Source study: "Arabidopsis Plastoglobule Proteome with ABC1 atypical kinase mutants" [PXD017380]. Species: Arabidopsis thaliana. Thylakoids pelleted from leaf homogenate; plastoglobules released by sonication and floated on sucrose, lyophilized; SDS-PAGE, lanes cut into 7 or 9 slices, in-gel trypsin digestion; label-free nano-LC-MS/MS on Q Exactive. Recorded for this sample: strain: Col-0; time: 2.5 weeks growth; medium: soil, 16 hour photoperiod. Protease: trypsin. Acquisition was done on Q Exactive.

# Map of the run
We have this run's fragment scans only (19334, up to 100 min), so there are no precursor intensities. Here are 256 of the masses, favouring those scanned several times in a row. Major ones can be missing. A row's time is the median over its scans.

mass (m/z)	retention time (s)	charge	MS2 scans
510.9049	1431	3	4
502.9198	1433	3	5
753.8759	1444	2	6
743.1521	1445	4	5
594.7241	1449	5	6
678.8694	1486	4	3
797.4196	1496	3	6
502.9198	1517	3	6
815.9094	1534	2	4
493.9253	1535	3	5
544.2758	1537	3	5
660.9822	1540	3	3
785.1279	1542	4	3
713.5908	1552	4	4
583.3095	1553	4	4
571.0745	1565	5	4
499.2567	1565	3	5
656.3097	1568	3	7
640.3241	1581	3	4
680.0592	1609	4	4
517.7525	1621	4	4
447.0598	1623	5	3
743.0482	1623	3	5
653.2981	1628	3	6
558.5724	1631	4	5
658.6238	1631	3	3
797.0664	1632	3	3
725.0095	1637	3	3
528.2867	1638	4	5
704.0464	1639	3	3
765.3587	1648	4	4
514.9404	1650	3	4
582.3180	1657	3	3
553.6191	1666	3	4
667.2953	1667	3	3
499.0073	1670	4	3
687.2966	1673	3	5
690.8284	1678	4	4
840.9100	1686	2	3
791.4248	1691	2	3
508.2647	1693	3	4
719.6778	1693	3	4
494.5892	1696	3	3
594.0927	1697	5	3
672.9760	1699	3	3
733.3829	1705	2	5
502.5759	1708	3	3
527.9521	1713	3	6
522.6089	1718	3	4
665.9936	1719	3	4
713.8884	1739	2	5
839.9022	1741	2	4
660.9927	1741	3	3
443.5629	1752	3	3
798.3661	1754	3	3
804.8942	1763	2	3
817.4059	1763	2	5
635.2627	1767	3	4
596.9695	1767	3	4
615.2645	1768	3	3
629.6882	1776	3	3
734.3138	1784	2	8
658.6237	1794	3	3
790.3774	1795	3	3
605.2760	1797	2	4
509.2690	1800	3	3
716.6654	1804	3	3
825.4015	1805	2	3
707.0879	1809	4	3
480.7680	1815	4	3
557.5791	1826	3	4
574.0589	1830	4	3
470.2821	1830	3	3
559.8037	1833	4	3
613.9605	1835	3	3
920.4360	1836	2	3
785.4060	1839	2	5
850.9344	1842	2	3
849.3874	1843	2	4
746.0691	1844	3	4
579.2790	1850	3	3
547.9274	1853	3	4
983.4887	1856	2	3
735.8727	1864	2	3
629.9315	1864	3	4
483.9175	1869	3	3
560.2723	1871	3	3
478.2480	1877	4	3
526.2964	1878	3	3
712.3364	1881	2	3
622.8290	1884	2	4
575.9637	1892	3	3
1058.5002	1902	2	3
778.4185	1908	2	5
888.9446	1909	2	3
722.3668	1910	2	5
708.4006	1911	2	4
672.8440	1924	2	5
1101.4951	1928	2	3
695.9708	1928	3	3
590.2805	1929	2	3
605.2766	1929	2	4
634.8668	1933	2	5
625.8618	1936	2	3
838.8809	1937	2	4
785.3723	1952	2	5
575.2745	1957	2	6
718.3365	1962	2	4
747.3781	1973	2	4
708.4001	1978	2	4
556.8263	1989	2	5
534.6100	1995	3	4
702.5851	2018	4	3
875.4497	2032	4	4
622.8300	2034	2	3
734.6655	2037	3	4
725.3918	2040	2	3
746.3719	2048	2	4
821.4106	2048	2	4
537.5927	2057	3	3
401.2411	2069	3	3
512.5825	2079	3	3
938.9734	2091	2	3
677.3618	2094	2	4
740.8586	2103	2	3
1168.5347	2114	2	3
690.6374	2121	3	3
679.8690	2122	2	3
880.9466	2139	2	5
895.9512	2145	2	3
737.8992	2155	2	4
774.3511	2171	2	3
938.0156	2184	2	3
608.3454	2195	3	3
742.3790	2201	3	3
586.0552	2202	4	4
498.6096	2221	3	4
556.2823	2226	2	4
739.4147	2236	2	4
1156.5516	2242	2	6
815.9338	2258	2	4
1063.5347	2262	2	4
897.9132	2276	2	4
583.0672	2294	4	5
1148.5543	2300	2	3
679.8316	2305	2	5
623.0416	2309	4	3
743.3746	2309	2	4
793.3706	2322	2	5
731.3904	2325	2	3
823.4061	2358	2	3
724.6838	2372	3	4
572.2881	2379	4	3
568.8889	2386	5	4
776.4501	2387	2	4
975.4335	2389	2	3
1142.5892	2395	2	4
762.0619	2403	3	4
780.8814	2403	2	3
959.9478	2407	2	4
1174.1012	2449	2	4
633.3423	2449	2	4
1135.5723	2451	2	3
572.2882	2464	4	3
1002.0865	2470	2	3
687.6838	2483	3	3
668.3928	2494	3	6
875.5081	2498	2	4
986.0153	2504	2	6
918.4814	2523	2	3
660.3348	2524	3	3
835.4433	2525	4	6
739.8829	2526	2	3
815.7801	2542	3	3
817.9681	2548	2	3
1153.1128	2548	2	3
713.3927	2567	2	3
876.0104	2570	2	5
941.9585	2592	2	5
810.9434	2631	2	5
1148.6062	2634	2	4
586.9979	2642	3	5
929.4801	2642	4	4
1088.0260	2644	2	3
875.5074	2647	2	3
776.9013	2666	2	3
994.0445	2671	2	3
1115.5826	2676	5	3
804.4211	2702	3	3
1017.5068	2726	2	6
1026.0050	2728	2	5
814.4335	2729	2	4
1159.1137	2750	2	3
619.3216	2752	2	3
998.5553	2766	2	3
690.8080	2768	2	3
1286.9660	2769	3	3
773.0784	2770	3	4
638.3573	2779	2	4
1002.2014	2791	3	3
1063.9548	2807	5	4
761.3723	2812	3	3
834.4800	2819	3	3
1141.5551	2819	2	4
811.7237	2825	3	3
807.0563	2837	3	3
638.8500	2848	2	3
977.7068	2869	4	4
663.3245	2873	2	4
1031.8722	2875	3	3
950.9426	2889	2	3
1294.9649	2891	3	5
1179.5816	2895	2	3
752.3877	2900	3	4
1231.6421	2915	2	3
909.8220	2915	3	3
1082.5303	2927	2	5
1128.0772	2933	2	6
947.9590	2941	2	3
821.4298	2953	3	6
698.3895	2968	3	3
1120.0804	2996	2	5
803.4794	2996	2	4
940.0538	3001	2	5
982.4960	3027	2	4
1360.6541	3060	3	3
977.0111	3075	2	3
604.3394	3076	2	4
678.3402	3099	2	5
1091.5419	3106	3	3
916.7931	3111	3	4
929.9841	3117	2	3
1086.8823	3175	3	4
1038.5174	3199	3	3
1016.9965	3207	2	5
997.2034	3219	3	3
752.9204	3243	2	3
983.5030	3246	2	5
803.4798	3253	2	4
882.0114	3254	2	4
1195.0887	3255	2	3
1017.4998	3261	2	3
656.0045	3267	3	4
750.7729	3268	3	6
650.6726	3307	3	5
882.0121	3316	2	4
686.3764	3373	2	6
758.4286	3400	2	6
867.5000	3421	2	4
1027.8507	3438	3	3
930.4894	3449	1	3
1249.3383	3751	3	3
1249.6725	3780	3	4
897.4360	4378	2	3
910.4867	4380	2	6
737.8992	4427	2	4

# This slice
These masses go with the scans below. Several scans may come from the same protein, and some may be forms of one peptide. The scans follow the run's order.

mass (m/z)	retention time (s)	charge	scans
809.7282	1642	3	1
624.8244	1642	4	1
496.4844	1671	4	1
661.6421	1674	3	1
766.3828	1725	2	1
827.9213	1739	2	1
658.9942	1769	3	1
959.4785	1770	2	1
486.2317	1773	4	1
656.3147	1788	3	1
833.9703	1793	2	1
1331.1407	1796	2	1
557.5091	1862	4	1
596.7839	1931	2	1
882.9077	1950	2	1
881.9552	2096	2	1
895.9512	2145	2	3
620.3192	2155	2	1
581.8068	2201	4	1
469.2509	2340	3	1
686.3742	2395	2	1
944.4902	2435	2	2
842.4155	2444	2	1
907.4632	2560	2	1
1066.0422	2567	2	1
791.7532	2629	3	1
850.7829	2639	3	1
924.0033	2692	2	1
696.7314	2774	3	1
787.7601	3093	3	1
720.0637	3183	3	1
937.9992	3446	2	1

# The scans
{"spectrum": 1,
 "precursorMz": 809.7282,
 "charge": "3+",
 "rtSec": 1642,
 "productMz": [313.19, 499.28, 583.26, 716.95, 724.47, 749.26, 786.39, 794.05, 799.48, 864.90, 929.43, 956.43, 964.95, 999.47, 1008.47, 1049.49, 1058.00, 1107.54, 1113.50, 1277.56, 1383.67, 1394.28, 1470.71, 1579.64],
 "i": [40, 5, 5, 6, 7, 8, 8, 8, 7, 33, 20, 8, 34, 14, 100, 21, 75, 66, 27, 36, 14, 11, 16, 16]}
ID: NVVVSAEGSNSGSGSSSSEAYKVPK
ID confidence: 0.90
Ions assigned: [(313.19, "b3"), (499.28, "b5"), (864.90, "y18++"), (929.43, "y19++"), (956.43, "y20-NH3++"), (964.95, "y20++"), (999.47, "y21-H2O++"), (1008.47, "y21++"), (1049.49, "y22-NH3++"), (1058.00, "y22++"), (1107.54, "y23++"), (1383.67, "y14"), (1470.71, "y15")]

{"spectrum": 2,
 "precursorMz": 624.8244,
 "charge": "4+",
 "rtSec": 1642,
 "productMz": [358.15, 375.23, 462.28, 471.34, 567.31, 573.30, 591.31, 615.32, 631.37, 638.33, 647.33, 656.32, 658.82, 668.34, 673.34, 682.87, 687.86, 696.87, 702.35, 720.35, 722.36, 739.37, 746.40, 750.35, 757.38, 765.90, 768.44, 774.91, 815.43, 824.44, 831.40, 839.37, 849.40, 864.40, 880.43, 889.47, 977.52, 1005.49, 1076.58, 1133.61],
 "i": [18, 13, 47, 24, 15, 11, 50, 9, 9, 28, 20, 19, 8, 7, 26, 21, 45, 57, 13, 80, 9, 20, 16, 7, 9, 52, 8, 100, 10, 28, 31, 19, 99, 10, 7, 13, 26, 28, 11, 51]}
ID: ESAKPPQQRPSSVVGVEEESSIR
ID confidence: 0.90
Ions assigned: [(462.28, "y4"), (573.30, "y5-H2O"), (591.31, "y5"), (638.33, "b12-H2O++"), (647.33, "b12++"), (687.86, "b13-H2O++"), (696.87, "b13++"), (702.35, "y6-H2O"), (720.35, "y6"), (746.40, "b14++"), (765.90, "b15-H2O++"), (774.91, "b15++"), (815.43, "b16-H2O++"), (824.44, "b16++"), (831.40, "y7-H2O"), (849.40, "y7"), (1005.49, "y9")]

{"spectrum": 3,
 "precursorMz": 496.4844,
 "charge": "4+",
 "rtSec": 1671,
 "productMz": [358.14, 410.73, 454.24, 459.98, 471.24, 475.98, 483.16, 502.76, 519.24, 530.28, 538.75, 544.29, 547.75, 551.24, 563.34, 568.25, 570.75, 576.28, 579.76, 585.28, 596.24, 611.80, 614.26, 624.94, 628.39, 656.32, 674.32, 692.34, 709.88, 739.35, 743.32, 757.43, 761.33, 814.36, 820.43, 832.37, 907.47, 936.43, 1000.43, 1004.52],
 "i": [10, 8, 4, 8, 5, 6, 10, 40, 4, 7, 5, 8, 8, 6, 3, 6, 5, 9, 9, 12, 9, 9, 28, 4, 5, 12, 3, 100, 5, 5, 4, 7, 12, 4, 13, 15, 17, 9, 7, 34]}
ID: EHSM[+15.9949]IFAM[+15.9949]PSKPGEFSR
ID confidence: 0.90
Ions assigned: [(454.24, "y8++"), (483.16, "b4-H2O"), (502.76, "y9++"), (576.28, "y10++"), (596.24, "b5-H2O"), (611.80, "y11++"), (614.26, "b5"), (674.32, "y6-H2O"), (692.34, "y6"), (743.32, "b6-H2O"), (761.33, "b6"), (814.36, "b7-H2O"), (820.43, "y7"), (832.37, "b7"), (907.47, "y8"), (1004.52, "y9")]

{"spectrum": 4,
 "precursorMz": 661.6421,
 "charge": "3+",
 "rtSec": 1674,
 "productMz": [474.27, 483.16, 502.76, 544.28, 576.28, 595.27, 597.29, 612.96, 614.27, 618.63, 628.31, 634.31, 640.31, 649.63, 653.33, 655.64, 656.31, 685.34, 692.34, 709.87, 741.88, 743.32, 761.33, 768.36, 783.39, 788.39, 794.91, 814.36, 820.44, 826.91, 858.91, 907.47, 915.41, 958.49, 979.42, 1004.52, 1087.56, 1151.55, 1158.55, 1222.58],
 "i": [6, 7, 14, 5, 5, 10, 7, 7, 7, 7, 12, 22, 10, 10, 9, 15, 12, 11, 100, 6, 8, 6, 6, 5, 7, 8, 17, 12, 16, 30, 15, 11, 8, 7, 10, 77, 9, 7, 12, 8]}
The same neutral mass as scan 3, in a different charge state and at about the same time. Recurring here: scan 3's b5, b6, y6, y7, y8, y9, y9++ and y10++.
ID: EHSM[+15.9949]IFAM[+15.9949]PSKPGEFSR
ID confidence: 0.99
Ions assigned: [(483.16, "b4-H2O"), (502.76, "y9++"), (544.28, "y10-CH4SO++"), (576.28, "y10++"), (614.27, "b5"), (618.63, "y16+++"), (653.33, "y12-CH4SO++"), (655.64, "prec-H2O+++"), (685.34, "y12++"), (692.34, "y6"), (741.88, "y13++"), (743.32, "b6-H2O"), (761.33, "b6"), (814.36, "b7-H2O"), (820.44, "y7"), (826.91, "y15-CH4SO++"), (858.91, "y15++"), (907.47, "y8"), (915.41, "b8-CH4SO"), (979.42, "b8"), (1004.52, "y9"), (1087.56, "y10-CH4SO"), (1151.55, "y10"), (1222.58, "y11")]

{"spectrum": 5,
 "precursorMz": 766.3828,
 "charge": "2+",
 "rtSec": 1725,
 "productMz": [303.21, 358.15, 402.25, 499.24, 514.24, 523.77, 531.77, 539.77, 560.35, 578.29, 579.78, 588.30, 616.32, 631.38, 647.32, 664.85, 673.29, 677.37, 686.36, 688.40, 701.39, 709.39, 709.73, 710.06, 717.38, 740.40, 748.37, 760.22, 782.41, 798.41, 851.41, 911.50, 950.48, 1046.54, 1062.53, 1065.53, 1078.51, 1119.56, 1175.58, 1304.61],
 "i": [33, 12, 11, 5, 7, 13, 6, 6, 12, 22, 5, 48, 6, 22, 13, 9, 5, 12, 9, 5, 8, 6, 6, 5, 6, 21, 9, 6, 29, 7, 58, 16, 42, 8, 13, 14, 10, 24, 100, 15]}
ID: LNEPQVC[+71.0371]VSTTNR
ID confidence: 0.90
Ions assigned: [(499.24, "int. PQVC[+71.0371]"), (539.77, "y9++"), (578.29, "y5"), (579.78, "y10-NH3++"), (588.30, "y10++"), (677.37, "y6"), (851.41, "y7"), (950.48, "y8"), (1078.51, "y9"), (1175.58, "y10"), (1304.61, "y11")]

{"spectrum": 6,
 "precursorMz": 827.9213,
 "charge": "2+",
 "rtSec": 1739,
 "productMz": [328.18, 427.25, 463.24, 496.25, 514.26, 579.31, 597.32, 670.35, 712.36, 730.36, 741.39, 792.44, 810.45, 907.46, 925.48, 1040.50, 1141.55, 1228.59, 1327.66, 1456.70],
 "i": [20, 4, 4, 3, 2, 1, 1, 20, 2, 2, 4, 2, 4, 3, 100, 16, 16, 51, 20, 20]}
ID: VVEVSTDPSAPSRPVD
ID confidence: 0.99
Ions assigned: [(463.24, "y9++"), (670.35, "y6"), (712.36, "b7-H2O"), (730.36, "b7"), (741.39, "y7"), (907.46, "y9-H2O"), (925.48, "y9"), (1040.50, "y10"), (1141.55, "y11"), (1228.59, "y12"), (1327.66, "y13"), (1456.70, "y14")]

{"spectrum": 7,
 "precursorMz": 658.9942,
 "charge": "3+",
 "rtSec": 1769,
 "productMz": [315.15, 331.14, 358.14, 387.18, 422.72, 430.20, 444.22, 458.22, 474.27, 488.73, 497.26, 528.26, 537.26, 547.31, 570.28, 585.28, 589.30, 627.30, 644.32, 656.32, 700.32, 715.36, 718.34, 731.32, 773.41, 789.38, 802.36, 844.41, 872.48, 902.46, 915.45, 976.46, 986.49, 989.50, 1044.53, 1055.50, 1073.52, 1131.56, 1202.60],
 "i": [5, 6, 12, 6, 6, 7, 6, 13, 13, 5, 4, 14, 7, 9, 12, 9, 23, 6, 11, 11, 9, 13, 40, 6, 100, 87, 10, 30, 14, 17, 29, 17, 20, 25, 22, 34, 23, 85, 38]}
ID: LSEK[+57.0215]EAEAASLAEDAQQK
ID confidence: 0.40
Not ruled out: [+57.0215]-LSEKEAEAASLAEDAQQK (0.15); LSE[+57.0215]KEAEAASLAEDAQQK (0.10); LSEKE[+57.0215]AEAASLAEDAQQK (0.10)
Ions assigned under the best match: [(458.22, "b8++"), (474.27, "y4"), (497.26, "b4-H2O"), (528.26, "b10-H2O++"), (537.26, "b10++"), (585.28, "b11-NH3++"), (589.30, "y5"), (627.30, "b5-NH3"), (644.32, "b5"), (700.32, "y6-H2O"), (715.36, "b6"), (718.34, "y6"), (789.38, "y7"), (844.41, "b7"), (902.46, "y8"), (915.45, "b8"), (986.49, "b9"), (989.50, "y9"), (1055.50, "b10-H2O"), (1073.52, "b10"), (1131.56, "y11")]

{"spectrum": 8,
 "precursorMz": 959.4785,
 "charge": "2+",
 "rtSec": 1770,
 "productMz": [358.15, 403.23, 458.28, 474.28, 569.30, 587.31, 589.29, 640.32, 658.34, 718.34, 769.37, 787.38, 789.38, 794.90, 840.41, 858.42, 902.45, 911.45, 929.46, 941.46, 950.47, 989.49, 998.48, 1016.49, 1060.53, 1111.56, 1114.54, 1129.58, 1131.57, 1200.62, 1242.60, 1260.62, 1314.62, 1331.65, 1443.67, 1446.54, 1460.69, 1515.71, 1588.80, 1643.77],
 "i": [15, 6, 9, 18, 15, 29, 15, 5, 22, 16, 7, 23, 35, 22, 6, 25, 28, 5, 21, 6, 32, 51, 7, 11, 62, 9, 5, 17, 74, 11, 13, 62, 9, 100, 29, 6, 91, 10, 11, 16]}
ID: LSEKEAEAASLAEDAQQK
ID confidence: 0.99
Ions assigned: [(403.23, "y3"), (569.30, "b5-H2O"), (587.31, "b5"), (589.29, "y5"), (658.34, "b6"), (718.34, "y6"), (769.37, "b7-H2O"), (787.38, "b7"), (789.38, "y7"), (794.90, "y15++"), (840.41, "b8-H2O"), (858.42, "b8"), (902.45, "y8"), (911.45, "b9-H2O"), (929.46, "b9"), (950.47, "prec-H2O++"), (989.49, "y9"), (998.48, "b10-H2O"), (1016.49, "b10"), (1060.53, "y10"), (1111.56, "b11-H2O"), (1114.54, "y11-NH3"), (1129.58, "b11"), (1131.57, "y11"), (1200.62, "b12"), (1242.60, "y12-H2O"), (1260.62, "y12"), (1314.62, "y13-NH3"), (1331.65, "y13"), (1443.67, "y14-NH3"), (1460.69, "y14"), (1515.71, "b15"), (1588.80, "y15"), (1643.77, "b16")]

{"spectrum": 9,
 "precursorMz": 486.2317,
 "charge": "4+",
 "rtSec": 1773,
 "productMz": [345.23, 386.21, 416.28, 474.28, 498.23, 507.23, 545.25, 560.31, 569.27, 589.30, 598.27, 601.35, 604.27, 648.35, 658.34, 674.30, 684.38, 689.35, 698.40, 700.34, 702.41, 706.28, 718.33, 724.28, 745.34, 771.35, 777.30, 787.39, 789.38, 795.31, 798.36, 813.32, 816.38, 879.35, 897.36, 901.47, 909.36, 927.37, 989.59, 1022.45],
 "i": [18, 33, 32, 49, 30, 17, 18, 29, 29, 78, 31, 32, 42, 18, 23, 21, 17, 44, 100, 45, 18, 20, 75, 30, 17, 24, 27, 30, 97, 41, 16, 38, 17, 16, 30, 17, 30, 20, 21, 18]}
ID: unknown

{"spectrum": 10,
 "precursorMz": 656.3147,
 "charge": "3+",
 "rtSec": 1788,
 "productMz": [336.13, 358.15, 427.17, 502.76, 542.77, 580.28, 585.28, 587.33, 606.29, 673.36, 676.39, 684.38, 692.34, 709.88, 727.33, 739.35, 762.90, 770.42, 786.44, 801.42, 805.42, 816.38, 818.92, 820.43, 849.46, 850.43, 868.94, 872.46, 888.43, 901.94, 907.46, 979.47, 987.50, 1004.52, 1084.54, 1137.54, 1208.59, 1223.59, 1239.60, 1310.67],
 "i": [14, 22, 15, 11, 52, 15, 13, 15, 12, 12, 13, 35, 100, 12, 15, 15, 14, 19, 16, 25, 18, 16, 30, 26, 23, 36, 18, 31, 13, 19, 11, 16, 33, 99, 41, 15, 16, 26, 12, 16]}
Against scan 4, this peptide measures about 15.98 Da lighter. The peaks in common include that scan's y6, y7, y8, y9 and y9++.
ID: EHSMIFAM[+15.9949]PSKPGEFSR
ID confidence: 0.85
Ions assigned: [(336.13, "b3-H2O"), (502.76, "y9++"), (692.34, "y6"), (727.33, "b6-H2O"), (816.38, "b7"), (820.43, "y7"), (907.46, "y8"), (987.50, "y9-NH3"), (1004.52, "y9")]

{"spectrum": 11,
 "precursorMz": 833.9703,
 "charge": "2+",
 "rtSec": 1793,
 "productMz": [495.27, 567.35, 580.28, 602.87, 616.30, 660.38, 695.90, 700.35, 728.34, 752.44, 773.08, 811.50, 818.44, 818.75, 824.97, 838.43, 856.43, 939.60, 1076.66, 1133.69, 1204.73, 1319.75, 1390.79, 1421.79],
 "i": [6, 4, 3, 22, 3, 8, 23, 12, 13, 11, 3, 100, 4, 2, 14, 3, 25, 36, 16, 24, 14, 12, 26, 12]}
ID: YLADAGHKPLLLEAR
ID confidence: 0.99
Ions assigned: [(567.35, "y10++"), (602.87, "y11++"), (660.38, "y12++"), (695.90, "y13++"), (700.35, "a7"), (728.34, "b7"), (752.44, "y14++"), (811.50, "y7"), (856.43, "b8"), (939.60, "y8"), (1076.66, "y9"), (1133.69, "y10"), (1204.73, "y11"), (1319.75, "y12"), (1390.79, "y13"), (1421.79, "b13")]

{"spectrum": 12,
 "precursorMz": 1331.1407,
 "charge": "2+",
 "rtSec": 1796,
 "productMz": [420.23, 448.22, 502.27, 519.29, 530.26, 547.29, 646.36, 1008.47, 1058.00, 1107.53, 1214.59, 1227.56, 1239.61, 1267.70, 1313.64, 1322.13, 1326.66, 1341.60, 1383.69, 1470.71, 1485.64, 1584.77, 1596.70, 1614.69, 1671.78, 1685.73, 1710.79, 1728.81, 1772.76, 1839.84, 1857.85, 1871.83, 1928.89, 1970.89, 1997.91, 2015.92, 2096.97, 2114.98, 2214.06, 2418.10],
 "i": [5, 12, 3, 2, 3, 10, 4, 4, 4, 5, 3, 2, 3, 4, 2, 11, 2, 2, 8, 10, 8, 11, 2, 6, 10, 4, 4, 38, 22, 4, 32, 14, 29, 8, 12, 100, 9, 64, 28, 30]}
Relative to scan 1, the neutral mass is about 234.10 Da heavier. The peaks in common include scan 1's y14, y15, y21++, y22++ and y23++. Shifted by that mass: scan 1's b3 to 547.29 (b5 here).
ID: AYNVVVSAEGSNSGSGSSSSEAYKVPK
ID confidence: 0.99
Ions assigned: [(448.22, "b4"), (519.29, "a5"), (530.26, "b5-NH3"), (547.29, "b5"), (646.36, "b6"), (1008.47, "y21++"), (1058.00, "y22++"), (1107.53, "y23++"), (1239.61, "y12"), (1322.13, "prec-H2O++"), (1326.66, "y13"), (1383.69, "y14"), (1470.71, "y15"), (1671.78, "y17"), (1710.79, "y18-H2O"), (1728.81, "y18"), (1839.84, "y19-H2O"), (1857.85, "y19"), (1928.89, "y20"), (1997.91, "y21-H2O"), (2015.92, "y21"), (2096.97, "y22-H2O"), (2114.98, "y22"), (2214.06, "y23"), (2418.10, "b25")]

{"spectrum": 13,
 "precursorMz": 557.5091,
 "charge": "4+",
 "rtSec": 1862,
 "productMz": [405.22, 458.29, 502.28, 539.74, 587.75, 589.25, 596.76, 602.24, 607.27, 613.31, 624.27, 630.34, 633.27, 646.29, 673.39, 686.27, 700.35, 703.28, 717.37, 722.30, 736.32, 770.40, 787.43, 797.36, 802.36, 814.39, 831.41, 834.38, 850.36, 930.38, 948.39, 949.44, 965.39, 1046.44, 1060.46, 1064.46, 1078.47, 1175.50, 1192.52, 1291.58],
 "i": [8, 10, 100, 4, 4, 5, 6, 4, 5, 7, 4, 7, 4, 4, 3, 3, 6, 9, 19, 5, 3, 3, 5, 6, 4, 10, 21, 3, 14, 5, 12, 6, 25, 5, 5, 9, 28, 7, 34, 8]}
ID: VTTNSGEQFKGDTPSAC[+57.0215]WNK
ID confidence: 0.35
Ions assigned: [(539.74, "y9++"), (607.27, "y4"), (802.36, "b16-NH3++"), (834.38, "y14++"), (1060.46, "y9-H2O"), (1064.46, "y19++"), (1078.47, "y9")]

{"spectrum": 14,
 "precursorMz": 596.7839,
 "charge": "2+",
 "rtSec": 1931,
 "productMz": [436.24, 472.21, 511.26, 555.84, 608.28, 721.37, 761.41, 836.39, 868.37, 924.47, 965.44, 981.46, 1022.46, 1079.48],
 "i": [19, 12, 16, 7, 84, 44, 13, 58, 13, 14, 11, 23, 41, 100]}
ID: LGGEDIGDNFR
ID confidence: 0.99
Ions assigned: [(472.21, "b5"), (608.28, "y5"), (721.37, "y6"), (836.39, "y7"), (965.44, "y8"), (1022.46, "y9"), (1079.48, "y10")]

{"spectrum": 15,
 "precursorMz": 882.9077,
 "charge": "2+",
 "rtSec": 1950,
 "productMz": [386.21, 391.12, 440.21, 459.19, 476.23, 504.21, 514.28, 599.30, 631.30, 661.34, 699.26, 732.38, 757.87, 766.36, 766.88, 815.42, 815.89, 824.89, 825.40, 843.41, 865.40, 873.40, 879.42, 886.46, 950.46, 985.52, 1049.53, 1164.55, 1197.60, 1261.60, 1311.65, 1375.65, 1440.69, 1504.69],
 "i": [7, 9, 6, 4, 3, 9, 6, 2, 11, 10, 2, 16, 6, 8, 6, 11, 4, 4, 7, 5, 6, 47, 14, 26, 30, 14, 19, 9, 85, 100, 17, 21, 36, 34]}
ID: IM[+15.9949]ENPDVAM[+15.9949]AFQNPR
ID confidence: 0.99
Ions assigned: [(386.21, "y3"), (440.21, "y7++"), (504.21, "b4"), (514.28, "y4"), (599.30, "y11-CH4SO++"), (631.30, "y11++"), (661.34, "y5"), (699.26, "b6-NH3"), (732.38, "y6"), (815.42, "y7-CH4SO"), (879.42, "y7"), (886.46, "y8-CH4SO"), (950.46, "y8"), (985.52, "y9-CH4SO"), (1049.53, "y9"), (1164.55, "y10"), (1197.60, "y11-CH4SO"), (1261.60, "y11"), (1311.65, "y12-CH4SO"), (1375.65, "y12"), (1440.69, "y13-CH4SO"), (1504.69, "y13")]

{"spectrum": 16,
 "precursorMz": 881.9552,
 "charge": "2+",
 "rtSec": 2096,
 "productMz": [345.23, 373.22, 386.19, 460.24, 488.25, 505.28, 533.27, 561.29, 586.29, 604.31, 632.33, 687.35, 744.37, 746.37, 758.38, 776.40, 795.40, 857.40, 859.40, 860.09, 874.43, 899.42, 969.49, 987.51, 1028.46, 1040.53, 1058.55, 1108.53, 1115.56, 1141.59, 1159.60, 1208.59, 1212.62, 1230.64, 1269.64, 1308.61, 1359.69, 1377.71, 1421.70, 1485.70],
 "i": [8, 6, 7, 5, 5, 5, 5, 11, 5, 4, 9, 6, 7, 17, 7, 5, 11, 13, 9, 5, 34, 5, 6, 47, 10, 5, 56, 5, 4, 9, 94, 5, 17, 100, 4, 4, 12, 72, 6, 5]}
ID: LGSQFATAIQNASETPK
ID confidence: 0.99
Ions assigned: [(505.28, "a5"), (533.27, "b5"), (561.29, "y5"), (586.29, "b6-H2O"), (604.31, "b6"), (632.33, "y6"), (687.35, "b7-H2O"), (744.37, "y14-H2O++"), (746.37, "y7"), (758.38, "b8-H2O"), (776.40, "b8"), (857.40, "y8-NH3"), (874.43, "y8"), (987.51, "y9"), (1058.55, "y10"), (1141.59, "y11-H2O"), (1159.60, "y11"), (1212.62, "y12-H2O"), (1230.64, "y12"), (1359.69, "y13-H2O"), (1377.71, "y13")]

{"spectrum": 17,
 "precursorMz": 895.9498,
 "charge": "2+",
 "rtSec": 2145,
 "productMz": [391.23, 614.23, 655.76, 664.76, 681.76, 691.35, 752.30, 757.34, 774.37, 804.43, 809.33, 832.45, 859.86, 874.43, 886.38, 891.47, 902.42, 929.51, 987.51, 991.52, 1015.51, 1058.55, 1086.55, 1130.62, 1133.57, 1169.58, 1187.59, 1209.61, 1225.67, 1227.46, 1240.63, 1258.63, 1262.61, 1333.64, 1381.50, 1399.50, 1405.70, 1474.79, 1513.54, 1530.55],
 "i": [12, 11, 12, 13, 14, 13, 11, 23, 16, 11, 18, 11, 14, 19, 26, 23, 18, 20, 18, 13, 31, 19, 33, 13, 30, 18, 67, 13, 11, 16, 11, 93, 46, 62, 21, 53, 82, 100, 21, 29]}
ID: LGSQFATAIQNAS[+27.9949]ETPK
ID confidence: 0.25
Not ruled out: LGSQFATAIQNASET[+27.9949]PK (0.10)
Ions assigned under the best match: [(757.34, "y7-NH3"), (774.37, "y7"), (902.42, "y8"), (1015.51, "y9"), (1086.55, "y10"), (1169.58, "y11-H2O"), (1187.59, "y11"), (1240.63, "y12-H2O"), (1258.63, "y12"), (1405.70, "y13")]

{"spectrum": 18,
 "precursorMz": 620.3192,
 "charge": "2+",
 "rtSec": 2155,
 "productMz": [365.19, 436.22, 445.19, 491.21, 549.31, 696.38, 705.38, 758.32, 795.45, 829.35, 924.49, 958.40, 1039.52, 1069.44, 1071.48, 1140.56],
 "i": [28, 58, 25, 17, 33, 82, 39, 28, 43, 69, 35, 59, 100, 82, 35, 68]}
ID: VTDEVFIAMSK
ID confidence: 0.99
Ions assigned: [(436.22, "y4"), (445.19, "b4"), (491.21, "int. DEVF"), (549.31, "y5"), (696.38, "y6"), (924.49, "y8"), (1039.52, "y9"), (1140.56, "y10")]

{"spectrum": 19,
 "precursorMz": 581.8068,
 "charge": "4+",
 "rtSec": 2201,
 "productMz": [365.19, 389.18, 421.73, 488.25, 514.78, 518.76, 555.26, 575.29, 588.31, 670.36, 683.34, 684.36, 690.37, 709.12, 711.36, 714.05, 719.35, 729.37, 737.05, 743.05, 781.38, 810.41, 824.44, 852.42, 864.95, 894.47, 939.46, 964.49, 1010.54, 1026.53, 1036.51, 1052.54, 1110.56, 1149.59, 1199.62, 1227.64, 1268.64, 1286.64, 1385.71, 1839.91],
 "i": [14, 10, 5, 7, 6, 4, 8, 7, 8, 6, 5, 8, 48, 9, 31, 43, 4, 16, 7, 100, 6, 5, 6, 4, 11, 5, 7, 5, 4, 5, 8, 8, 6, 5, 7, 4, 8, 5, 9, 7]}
ID: PSAPSRPVDELFSVIPEDGRR
ID confidence: 0.90
Ions assigned: [(365.19, "y6++"), (421.73, "y7++"), (514.78, "y9++"), (518.76, "b10++"), (575.29, "b11++"), (588.31, "y10++"), (683.34, "b13-H2O++"), (690.37, "y18+++"), (711.36, "y6-H2O"), (714.05, "y19+++"), (729.37, "y6"), (743.05, "y20+++"), (824.44, "y7-H2O"), (864.95, "y15++"), (1010.54, "y9-H2O"), (1026.53, "y18-NH3++"), (1036.51, "b10"), (1149.59, "b11")]

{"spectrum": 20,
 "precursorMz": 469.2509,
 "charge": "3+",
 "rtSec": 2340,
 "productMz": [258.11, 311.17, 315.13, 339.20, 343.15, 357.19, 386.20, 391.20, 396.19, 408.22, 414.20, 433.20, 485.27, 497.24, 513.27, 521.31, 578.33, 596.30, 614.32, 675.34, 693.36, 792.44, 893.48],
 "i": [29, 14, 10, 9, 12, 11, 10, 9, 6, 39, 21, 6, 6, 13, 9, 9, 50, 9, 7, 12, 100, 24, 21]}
ID: ADAVGVTVDGLFNK
ID confidence: 0.99
Ions assigned: [(391.20, "y3-NH3"), (396.19, "b5-H2O"), (408.22, "y3"), (414.20, "b5"), (485.27, "a6"), (513.27, "b6"), (521.31, "y4"), (578.33, "y5"), (596.30, "b7-H2O"), (614.32, "b7"), (675.34, "y6-H2O"), (693.36, "y6"), (792.44, "y7"), (893.48, "y8")]

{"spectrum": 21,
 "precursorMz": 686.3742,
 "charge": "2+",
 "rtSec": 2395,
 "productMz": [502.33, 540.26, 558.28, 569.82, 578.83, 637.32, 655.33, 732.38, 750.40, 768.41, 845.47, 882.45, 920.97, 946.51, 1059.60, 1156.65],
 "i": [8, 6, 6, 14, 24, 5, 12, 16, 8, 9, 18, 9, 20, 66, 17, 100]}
ID: SQPLTIS[+27.9949]DLIEK
ID confidence: 0.85
Ions assigned: [(502.33, "y4"), (569.82, "y10-H2O++"), (578.83, "y10++"), (655.33, "int. PLTIS[+27.9949]D"), (732.38, "y6"), (845.47, "y7"), (946.51, "y8"), (1059.60, "y9"), (1156.65, "y10")]

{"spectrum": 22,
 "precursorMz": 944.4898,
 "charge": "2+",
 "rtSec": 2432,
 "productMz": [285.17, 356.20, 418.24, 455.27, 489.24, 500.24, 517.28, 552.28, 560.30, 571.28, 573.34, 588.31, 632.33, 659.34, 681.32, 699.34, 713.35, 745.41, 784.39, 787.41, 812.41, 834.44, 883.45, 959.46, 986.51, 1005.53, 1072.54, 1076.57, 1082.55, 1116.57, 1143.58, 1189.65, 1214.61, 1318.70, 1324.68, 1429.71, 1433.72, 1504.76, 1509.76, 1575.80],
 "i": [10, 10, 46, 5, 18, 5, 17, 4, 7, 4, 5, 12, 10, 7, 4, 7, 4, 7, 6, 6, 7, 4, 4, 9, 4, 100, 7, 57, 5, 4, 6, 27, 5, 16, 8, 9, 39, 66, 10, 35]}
ID: GGVVAADELAPYLDVPSSK
ID confidence: 0.99
Ions assigned: [(418.24, "y4"), (489.24, "int. PYLD"), (552.28, "b7-H2O"), (588.31, "int. PYLDV"), (632.33, "y6"), (681.32, "b8-H2O"), (699.34, "b8"), (745.41, "y7"), (812.41, "b9"), (883.45, "b10"), (1005.53, "y9"), (1076.57, "y10"), (1143.58, "b12"), (1189.65, "y11"), (1318.70, "y12"), (1433.72, "y13"), (1504.76, "y14"), (1575.80, "y15")]

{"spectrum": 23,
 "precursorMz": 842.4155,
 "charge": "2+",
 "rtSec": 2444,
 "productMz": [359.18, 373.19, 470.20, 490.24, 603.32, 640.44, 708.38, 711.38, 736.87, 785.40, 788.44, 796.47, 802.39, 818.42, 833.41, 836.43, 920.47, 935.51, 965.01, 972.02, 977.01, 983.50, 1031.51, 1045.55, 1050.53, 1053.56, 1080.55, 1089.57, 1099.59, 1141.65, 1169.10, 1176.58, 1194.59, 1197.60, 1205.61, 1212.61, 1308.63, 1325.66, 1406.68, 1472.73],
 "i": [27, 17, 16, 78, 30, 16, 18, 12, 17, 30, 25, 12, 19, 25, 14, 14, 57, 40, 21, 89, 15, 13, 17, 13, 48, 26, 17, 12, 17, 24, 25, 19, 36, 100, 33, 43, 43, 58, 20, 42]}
ID: NPFQFDFGKLPDMK
ID confidence: 0.99
Ions assigned: [(470.20, "b4-NH3"), (490.24, "y4"), (603.32, "y5"), (736.87, "y12++"), (785.40, "y13++"), (788.44, "y7"), (833.41, "prec-H2O++"), (935.51, "y8"), (1050.53, "y9"), (1176.58, "b10-H2O"), (1194.59, "b10"), (1197.60, "y10"), (1308.63, "y11-NH3"), (1325.66, "y11"), (1406.68, "b12"), (1472.73, "y12")]

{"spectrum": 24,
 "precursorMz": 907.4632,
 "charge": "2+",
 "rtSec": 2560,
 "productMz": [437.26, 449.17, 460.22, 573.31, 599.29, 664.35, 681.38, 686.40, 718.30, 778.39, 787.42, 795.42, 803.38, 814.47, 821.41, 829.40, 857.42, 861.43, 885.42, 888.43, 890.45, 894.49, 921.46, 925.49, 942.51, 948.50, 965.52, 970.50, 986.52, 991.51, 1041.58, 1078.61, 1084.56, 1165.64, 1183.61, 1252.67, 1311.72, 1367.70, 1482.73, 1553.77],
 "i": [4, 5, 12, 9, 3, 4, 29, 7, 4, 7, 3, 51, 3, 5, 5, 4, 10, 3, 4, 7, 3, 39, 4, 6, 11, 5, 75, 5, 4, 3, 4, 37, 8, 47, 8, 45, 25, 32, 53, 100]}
ID: IFADDSSLAVNPFYVR
ID confidence: 0.99
Ions assigned: [(664.35, "y5-NH3"), (681.38, "y5"), (718.30, "b7-H2O"), (778.39, "y6-NH3"), (795.42, "y6"), (894.49, "y7"), (948.50, "y8-NH3"), (965.52, "y8"), (1078.61, "y9"), (1165.64, "y10"), (1252.67, "y11"), (1367.70, "y12"), (1482.73, "y13"), (1553.77, "y14")]

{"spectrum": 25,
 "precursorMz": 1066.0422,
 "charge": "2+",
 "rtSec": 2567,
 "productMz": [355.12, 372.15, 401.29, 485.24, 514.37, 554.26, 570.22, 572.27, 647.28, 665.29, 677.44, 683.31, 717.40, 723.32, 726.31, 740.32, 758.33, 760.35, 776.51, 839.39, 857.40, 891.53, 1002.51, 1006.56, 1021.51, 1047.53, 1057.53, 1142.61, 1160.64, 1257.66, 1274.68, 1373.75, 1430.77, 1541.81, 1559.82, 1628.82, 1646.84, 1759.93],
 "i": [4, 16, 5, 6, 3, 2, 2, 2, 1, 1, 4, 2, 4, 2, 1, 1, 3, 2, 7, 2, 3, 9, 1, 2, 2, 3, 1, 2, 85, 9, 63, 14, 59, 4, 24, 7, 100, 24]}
ID: DQQISEGVNPGDDVYIILR
ID confidence: 0.99
Ions assigned: [(355.12, "b3-NH3"), (372.15, "b3"), (401.29, "y3"), (485.24, "b4"), (514.37, "y4"), (554.26, "b5-H2O"), (572.27, "b5"), (677.44, "y5"), (683.31, "b6-H2O"), (740.32, "b7-H2O"), (758.33, "b7"), (776.51, "y6"), (839.39, "b8-H2O"), (857.40, "b8"), (891.53, "y7"), (1006.56, "y8"), (1057.53, "prec-NH3++"), (1142.61, "y10-H2O"), (1160.64, "y10"), (1257.66, "y11-NH3"), (1274.68, "y11"), (1373.75, "y12"), (1430.77, "y13"), (1541.81, "y14-H2O"), (1559.82, "y14"), (1628.82, "y15-H2O"), (1646.84, "y15"), (1759.93, "y16")]

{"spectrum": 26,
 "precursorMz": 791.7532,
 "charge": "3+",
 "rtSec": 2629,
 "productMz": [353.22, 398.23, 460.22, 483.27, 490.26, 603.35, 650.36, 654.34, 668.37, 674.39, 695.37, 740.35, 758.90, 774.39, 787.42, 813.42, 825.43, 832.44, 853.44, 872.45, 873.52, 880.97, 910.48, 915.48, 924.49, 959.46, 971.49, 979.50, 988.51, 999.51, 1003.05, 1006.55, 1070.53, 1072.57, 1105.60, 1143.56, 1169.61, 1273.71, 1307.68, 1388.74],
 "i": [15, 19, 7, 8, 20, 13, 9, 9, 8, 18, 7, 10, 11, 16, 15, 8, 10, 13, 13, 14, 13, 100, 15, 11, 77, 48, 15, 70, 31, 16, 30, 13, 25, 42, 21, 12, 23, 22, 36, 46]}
ID: LNAVQSPFQDAESIAKAIGNATK
ID confidence: 0.99
Ions assigned: [(460.22, "int. QSPF"), (490.26, "y5"), (603.35, "y6"), (674.39, "y7"), (758.90, "y15++"), (832.44, "y16++"), (872.45, "y17-NH3++"), (873.52, "y9"), (880.97, "y17++"), (915.48, "y18-H2O++"), (924.49, "y18++"), (979.50, "y19-H2O++"), (988.51, "y19++"), (1273.71, "y13"), (1388.74, "y14")]

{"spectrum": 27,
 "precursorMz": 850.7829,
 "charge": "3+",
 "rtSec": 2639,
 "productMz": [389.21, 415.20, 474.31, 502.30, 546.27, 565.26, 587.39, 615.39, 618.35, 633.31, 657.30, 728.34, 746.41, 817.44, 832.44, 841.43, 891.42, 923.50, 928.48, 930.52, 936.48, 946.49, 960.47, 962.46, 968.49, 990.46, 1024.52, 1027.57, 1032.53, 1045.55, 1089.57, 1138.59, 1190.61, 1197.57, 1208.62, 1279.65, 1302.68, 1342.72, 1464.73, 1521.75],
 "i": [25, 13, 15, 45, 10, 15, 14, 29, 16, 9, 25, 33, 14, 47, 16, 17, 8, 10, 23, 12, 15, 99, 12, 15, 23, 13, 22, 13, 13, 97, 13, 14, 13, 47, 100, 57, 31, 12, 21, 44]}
ID: FAIGLLPAM[+15.9949]VGGQAYVEAQDGLSVK
ID confidence: 0.99
Ions assigned: [(415.20, "int. PAM[+15.9949]V"), (474.31, "a5"), (502.30, "b5"), (587.39, "a6"), (615.39, "b6"), (618.35, "y6"), (746.41, "y7"), (817.44, "y8"), (928.48, "y9-H2O"), (930.52, "b9"), (936.48, "y19-CH4SO++"), (946.49, "y9"), (968.49, "y19++"), (1045.55, "y10"), (1190.61, "y11-H2O"), (1208.62, "y11"), (1279.65, "y12"), (1342.72, "b14"), (1464.73, "y14"), (1521.75, "y15")]

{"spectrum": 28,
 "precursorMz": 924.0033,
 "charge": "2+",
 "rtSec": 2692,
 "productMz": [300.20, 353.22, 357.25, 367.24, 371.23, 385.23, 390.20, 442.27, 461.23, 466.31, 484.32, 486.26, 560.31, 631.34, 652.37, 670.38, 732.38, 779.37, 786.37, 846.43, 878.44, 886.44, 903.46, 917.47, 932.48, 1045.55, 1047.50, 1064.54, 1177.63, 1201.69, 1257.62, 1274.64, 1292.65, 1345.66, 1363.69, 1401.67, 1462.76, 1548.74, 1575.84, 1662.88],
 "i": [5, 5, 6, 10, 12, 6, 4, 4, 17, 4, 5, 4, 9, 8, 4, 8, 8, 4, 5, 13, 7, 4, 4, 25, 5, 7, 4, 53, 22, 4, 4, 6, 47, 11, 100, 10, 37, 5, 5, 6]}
ID: IASLVADIFANTAVAENK
ID confidence: 0.99
Ions assigned: [(367.24, "b4-H2O"), (371.23, "int. ASLV"), (390.20, "y3"), (461.23, "y4"), (466.31, "b5-H2O"), (484.32, "b5"), (560.31, "y5"), (631.34, "y6"), (652.37, "b7-H2O"), (670.38, "b7"), (732.38, "y7"), (846.43, "y8"), (917.47, "y9"), (1047.50, "y10-NH3"), (1064.54, "y10"), (1177.63, "y11"), (1274.64, "y12-H2O"), (1292.65, "y12"), (1363.69, "y13"), (1462.76, "y14"), (1575.84, "y15"), (1662.88, "y16")]

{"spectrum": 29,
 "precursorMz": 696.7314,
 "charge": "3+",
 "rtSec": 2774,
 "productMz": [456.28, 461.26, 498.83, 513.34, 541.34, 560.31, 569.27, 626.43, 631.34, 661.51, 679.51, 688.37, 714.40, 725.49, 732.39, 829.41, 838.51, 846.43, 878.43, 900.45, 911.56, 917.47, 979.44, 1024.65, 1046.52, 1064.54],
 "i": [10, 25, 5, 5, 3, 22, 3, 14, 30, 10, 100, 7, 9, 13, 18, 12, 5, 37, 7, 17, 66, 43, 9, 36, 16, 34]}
Against scan 28, the neutral mass is about 241.18 Da heavier. Recurring here: scan 28's y5, y6, y7, y8, y9 and y10. Moved by the same mass: that scan's b5 to 725.49 (b7 here), b7 to 911.56 (b9 here).
ID: LKIASLVADIFANTAVAENK
ID confidence: 0.99
Ions assigned: [(456.28, "b9++"), (513.34, "b5"), (560.31, "y5"), (626.43, "b6"), (631.34, "y6"), (725.49, "b7"), (732.39, "y7"), (829.41, "y8-NH3"), (846.43, "y8"), (900.45, "y9-NH3"), (911.56, "b9"), (917.47, "y9"), (1024.65, "b10"), (1046.52, "y10-H2O"), (1064.54, "y10")]

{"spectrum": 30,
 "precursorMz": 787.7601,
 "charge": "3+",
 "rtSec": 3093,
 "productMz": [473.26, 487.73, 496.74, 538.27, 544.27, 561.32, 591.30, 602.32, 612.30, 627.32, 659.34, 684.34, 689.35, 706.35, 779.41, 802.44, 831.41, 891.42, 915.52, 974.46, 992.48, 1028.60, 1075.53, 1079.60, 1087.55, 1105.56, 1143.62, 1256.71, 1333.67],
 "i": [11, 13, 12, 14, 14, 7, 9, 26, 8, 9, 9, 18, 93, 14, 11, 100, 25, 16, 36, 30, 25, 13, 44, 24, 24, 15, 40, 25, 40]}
ID: TVVDQYGQTILDLLLSETQPK
ID confidence: 0.99
Ions assigned: [(602.32, "y5"), (689.35, "y6"), (706.35, "b6"), (802.44, "y7"), (891.42, "b8"), (915.52, "y8"), (974.46, "b9-H2O"), (992.48, "b9"), (1028.60, "y9"), (1087.55, "b10-H2O"), (1105.56, "b10"), (1143.62, "y10"), (1256.71, "y11"), (1333.67, "b12")]

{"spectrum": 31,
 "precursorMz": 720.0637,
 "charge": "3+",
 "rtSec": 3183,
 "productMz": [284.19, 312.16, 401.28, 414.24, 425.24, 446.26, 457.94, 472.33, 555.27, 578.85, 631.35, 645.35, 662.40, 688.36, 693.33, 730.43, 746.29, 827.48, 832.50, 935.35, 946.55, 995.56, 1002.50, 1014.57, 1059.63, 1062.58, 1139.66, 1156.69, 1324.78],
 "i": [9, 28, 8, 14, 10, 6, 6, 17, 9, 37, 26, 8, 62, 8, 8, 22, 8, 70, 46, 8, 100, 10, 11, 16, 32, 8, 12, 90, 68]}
ID: FDFPDVLPAPLNGIW[+3.9949]AILR
ID confidence: 0.40
Ions assigned: [(312.16, "int. PDV"), (425.24, "int. PDVL"), (472.33, "y4"), (578.85, "y10++"), (662.40, "y5"), (832.50, "y7"), (946.55, "y8"), (1002.50, "b9"), (1059.63, "y9"), (1139.66, "y10-NH3"), (1156.69, "y10"), (1324.78, "y12")]

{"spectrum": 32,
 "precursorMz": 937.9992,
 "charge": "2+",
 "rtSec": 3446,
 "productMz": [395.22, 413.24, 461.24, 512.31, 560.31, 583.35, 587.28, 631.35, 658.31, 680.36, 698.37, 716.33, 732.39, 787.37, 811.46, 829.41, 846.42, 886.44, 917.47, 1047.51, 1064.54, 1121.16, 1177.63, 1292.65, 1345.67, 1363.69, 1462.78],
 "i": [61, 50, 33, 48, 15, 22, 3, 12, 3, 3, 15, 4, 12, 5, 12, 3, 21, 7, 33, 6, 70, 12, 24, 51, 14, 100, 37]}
Against scan 28, the neutral mass is about 27.99 Da heavier. Shared peaks include that scan's y7, y8, y9, y10, y11, y12, y13 and y14. Shifted by that mass: that scan's b5 to 512.31, b7 to 698.37.
ID: [+27.9949]-IASLVADIFANTAVAENK
ID confidence: 0.85
Not ruled out: IAS[+27.9949]LVADIFANTAVAENK (0.05)
Ions assigned under the best match: [(395.22, "b4-H2O"), (413.24, "b4"), (461.24, "y4"), (512.31, "b5"), (560.31, "y5"), (583.35, "b6"), (631.35, "y6"), (680.36, "b7-H2O"), (698.37, "b7"), (732.39, "y7"), (811.46, "b8"), (829.41, "y8-NH3"), (846.42, "y8"), (917.47, "y9"), (1047.51, "y10-NH3"), (1064.54, "y10"), (1177.63, "y11"), (1292.65, "y12"), (1345.67, "y13-H2O"), (1363.69, "y13"), (1462.78, "y14")]

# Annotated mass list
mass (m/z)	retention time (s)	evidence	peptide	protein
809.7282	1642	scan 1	NVVVSAEGSNSGSGSSSSEAYKVPK	PTAC16
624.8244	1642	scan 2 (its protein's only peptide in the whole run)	ESAKPPQQRPSSVVGVEEESSIR	RH39 (rests on one peptide)
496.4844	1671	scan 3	EHSM[+15.9949]IFAM[+15.9949]PSKPGEFSR	PDS
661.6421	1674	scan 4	EHSM[+15.9949]IFAM[+15.9949]PSKPGEFSR	PDS
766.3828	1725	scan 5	LNEPQVC[+71.0371]VSTTNR	IIL1
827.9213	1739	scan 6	VVEVSTDPSAPSRPVD	PTAC16
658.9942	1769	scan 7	LSEK[+57.0215]EAEAASLAEDAQQK (only a guess)	PTAC16, if the peptide is right
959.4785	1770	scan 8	LSEKEAEAASLAEDAQQK	PTAC16
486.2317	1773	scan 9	unassigned	-
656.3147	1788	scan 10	EHSMIFAM[+15.9949]PSKPGEFSR	PDS
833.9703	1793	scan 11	YLADAGHKPLLLEAR	PDS
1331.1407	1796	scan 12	AYNVVVSAEGSNSGSGSSSSEAYKVPK	PTAC16
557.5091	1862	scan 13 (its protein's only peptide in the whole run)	VTTNSGEQFKGDTPSAC[+57.0215]WNK (only a guess)	ATX2, if the peptide is right (rests on one peptide)
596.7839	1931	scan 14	LGGEDIGDNFR	LPA1
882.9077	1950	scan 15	IM[+15.9949]ENPDVAM[+15.9949]AFQNPR	TIC40
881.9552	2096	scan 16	LGSQFATAIQNASETPK	PTAC16
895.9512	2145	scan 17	LGSQFATAIQNAS[+27.9949]ETPK (only a guess)	PTAC16, if the peptide is right
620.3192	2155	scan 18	VTDEVFIAMSK	PDS
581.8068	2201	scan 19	PSAPSRPVDELFSVIPEDGRR	PTAC16
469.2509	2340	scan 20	ADAVGVTVDGLFNK	PTAC16
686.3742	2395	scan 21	SQPLTIS[+27.9949]DLIEK	PTAC16
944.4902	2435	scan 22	GGVVAADELAPYLDVPSSK	At5g03900
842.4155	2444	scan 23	NPFQFDFGKLPDMK	PTAC16
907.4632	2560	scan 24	IFADDSSLAVNPFYVR	Nicalin (A0A654FDL4)
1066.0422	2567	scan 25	DQQISEGVNPGDDVYIILR	LPA1
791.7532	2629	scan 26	LNAVQSPFQDAESIAKAIGNATK	PTAC16
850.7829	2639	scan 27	FAIGLLPAM[+15.9949]VGGQAYVEAQDGLSVK	PDS
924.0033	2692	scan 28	IASLVADIFANTAVAENK	PTAC16
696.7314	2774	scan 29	LKIASLVADIFANTAVAENK	PTAC16
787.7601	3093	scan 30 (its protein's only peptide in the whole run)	TVVDQYGQTILDLLLSETQPK	APA1 (rests on one peptide)
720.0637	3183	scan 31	FDFPDVLPAPLNGIW[+3.9949]AILR (only a guess)	PDS, if the peptide is right
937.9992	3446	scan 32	[+27.9949]-IASLVADIFANTAVAENK (site uncertain)	PTAC16

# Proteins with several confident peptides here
- Scans 1, 6, 8, 12, 16, 19, 20, 21, 23, 26, 28, 29 and 32: 12 peptides of Protein PLASTID TRANSCRIPTIONALLY ACTIVE 16, chloroplastic (PTAC16, Q9STF2). These scans cover residues 55-68, 149-171, 237-248, 272-346, 386-417 and 430-446 of its 510 residues. Scans 7 and 17 may belong here too.
- Scans 3, 4, 10, 11, 18 and 27: 4 peptides of 15-cis-phytoene desaturase, chloroplastic/chromoplastic (PDS, Q07356). These scans cover residues 110-124, 173-189, 221-245 and 257-267 of its 566 residues. Scan 31 may belong here too.
- Scans 14 and 25: 2 peptides of Protein LOW PSII ACCUMULATION 1, chloroplastic (LPA1, Q9SRY4). These scans cover residues 173-183 and 401-419 of its 453 residues.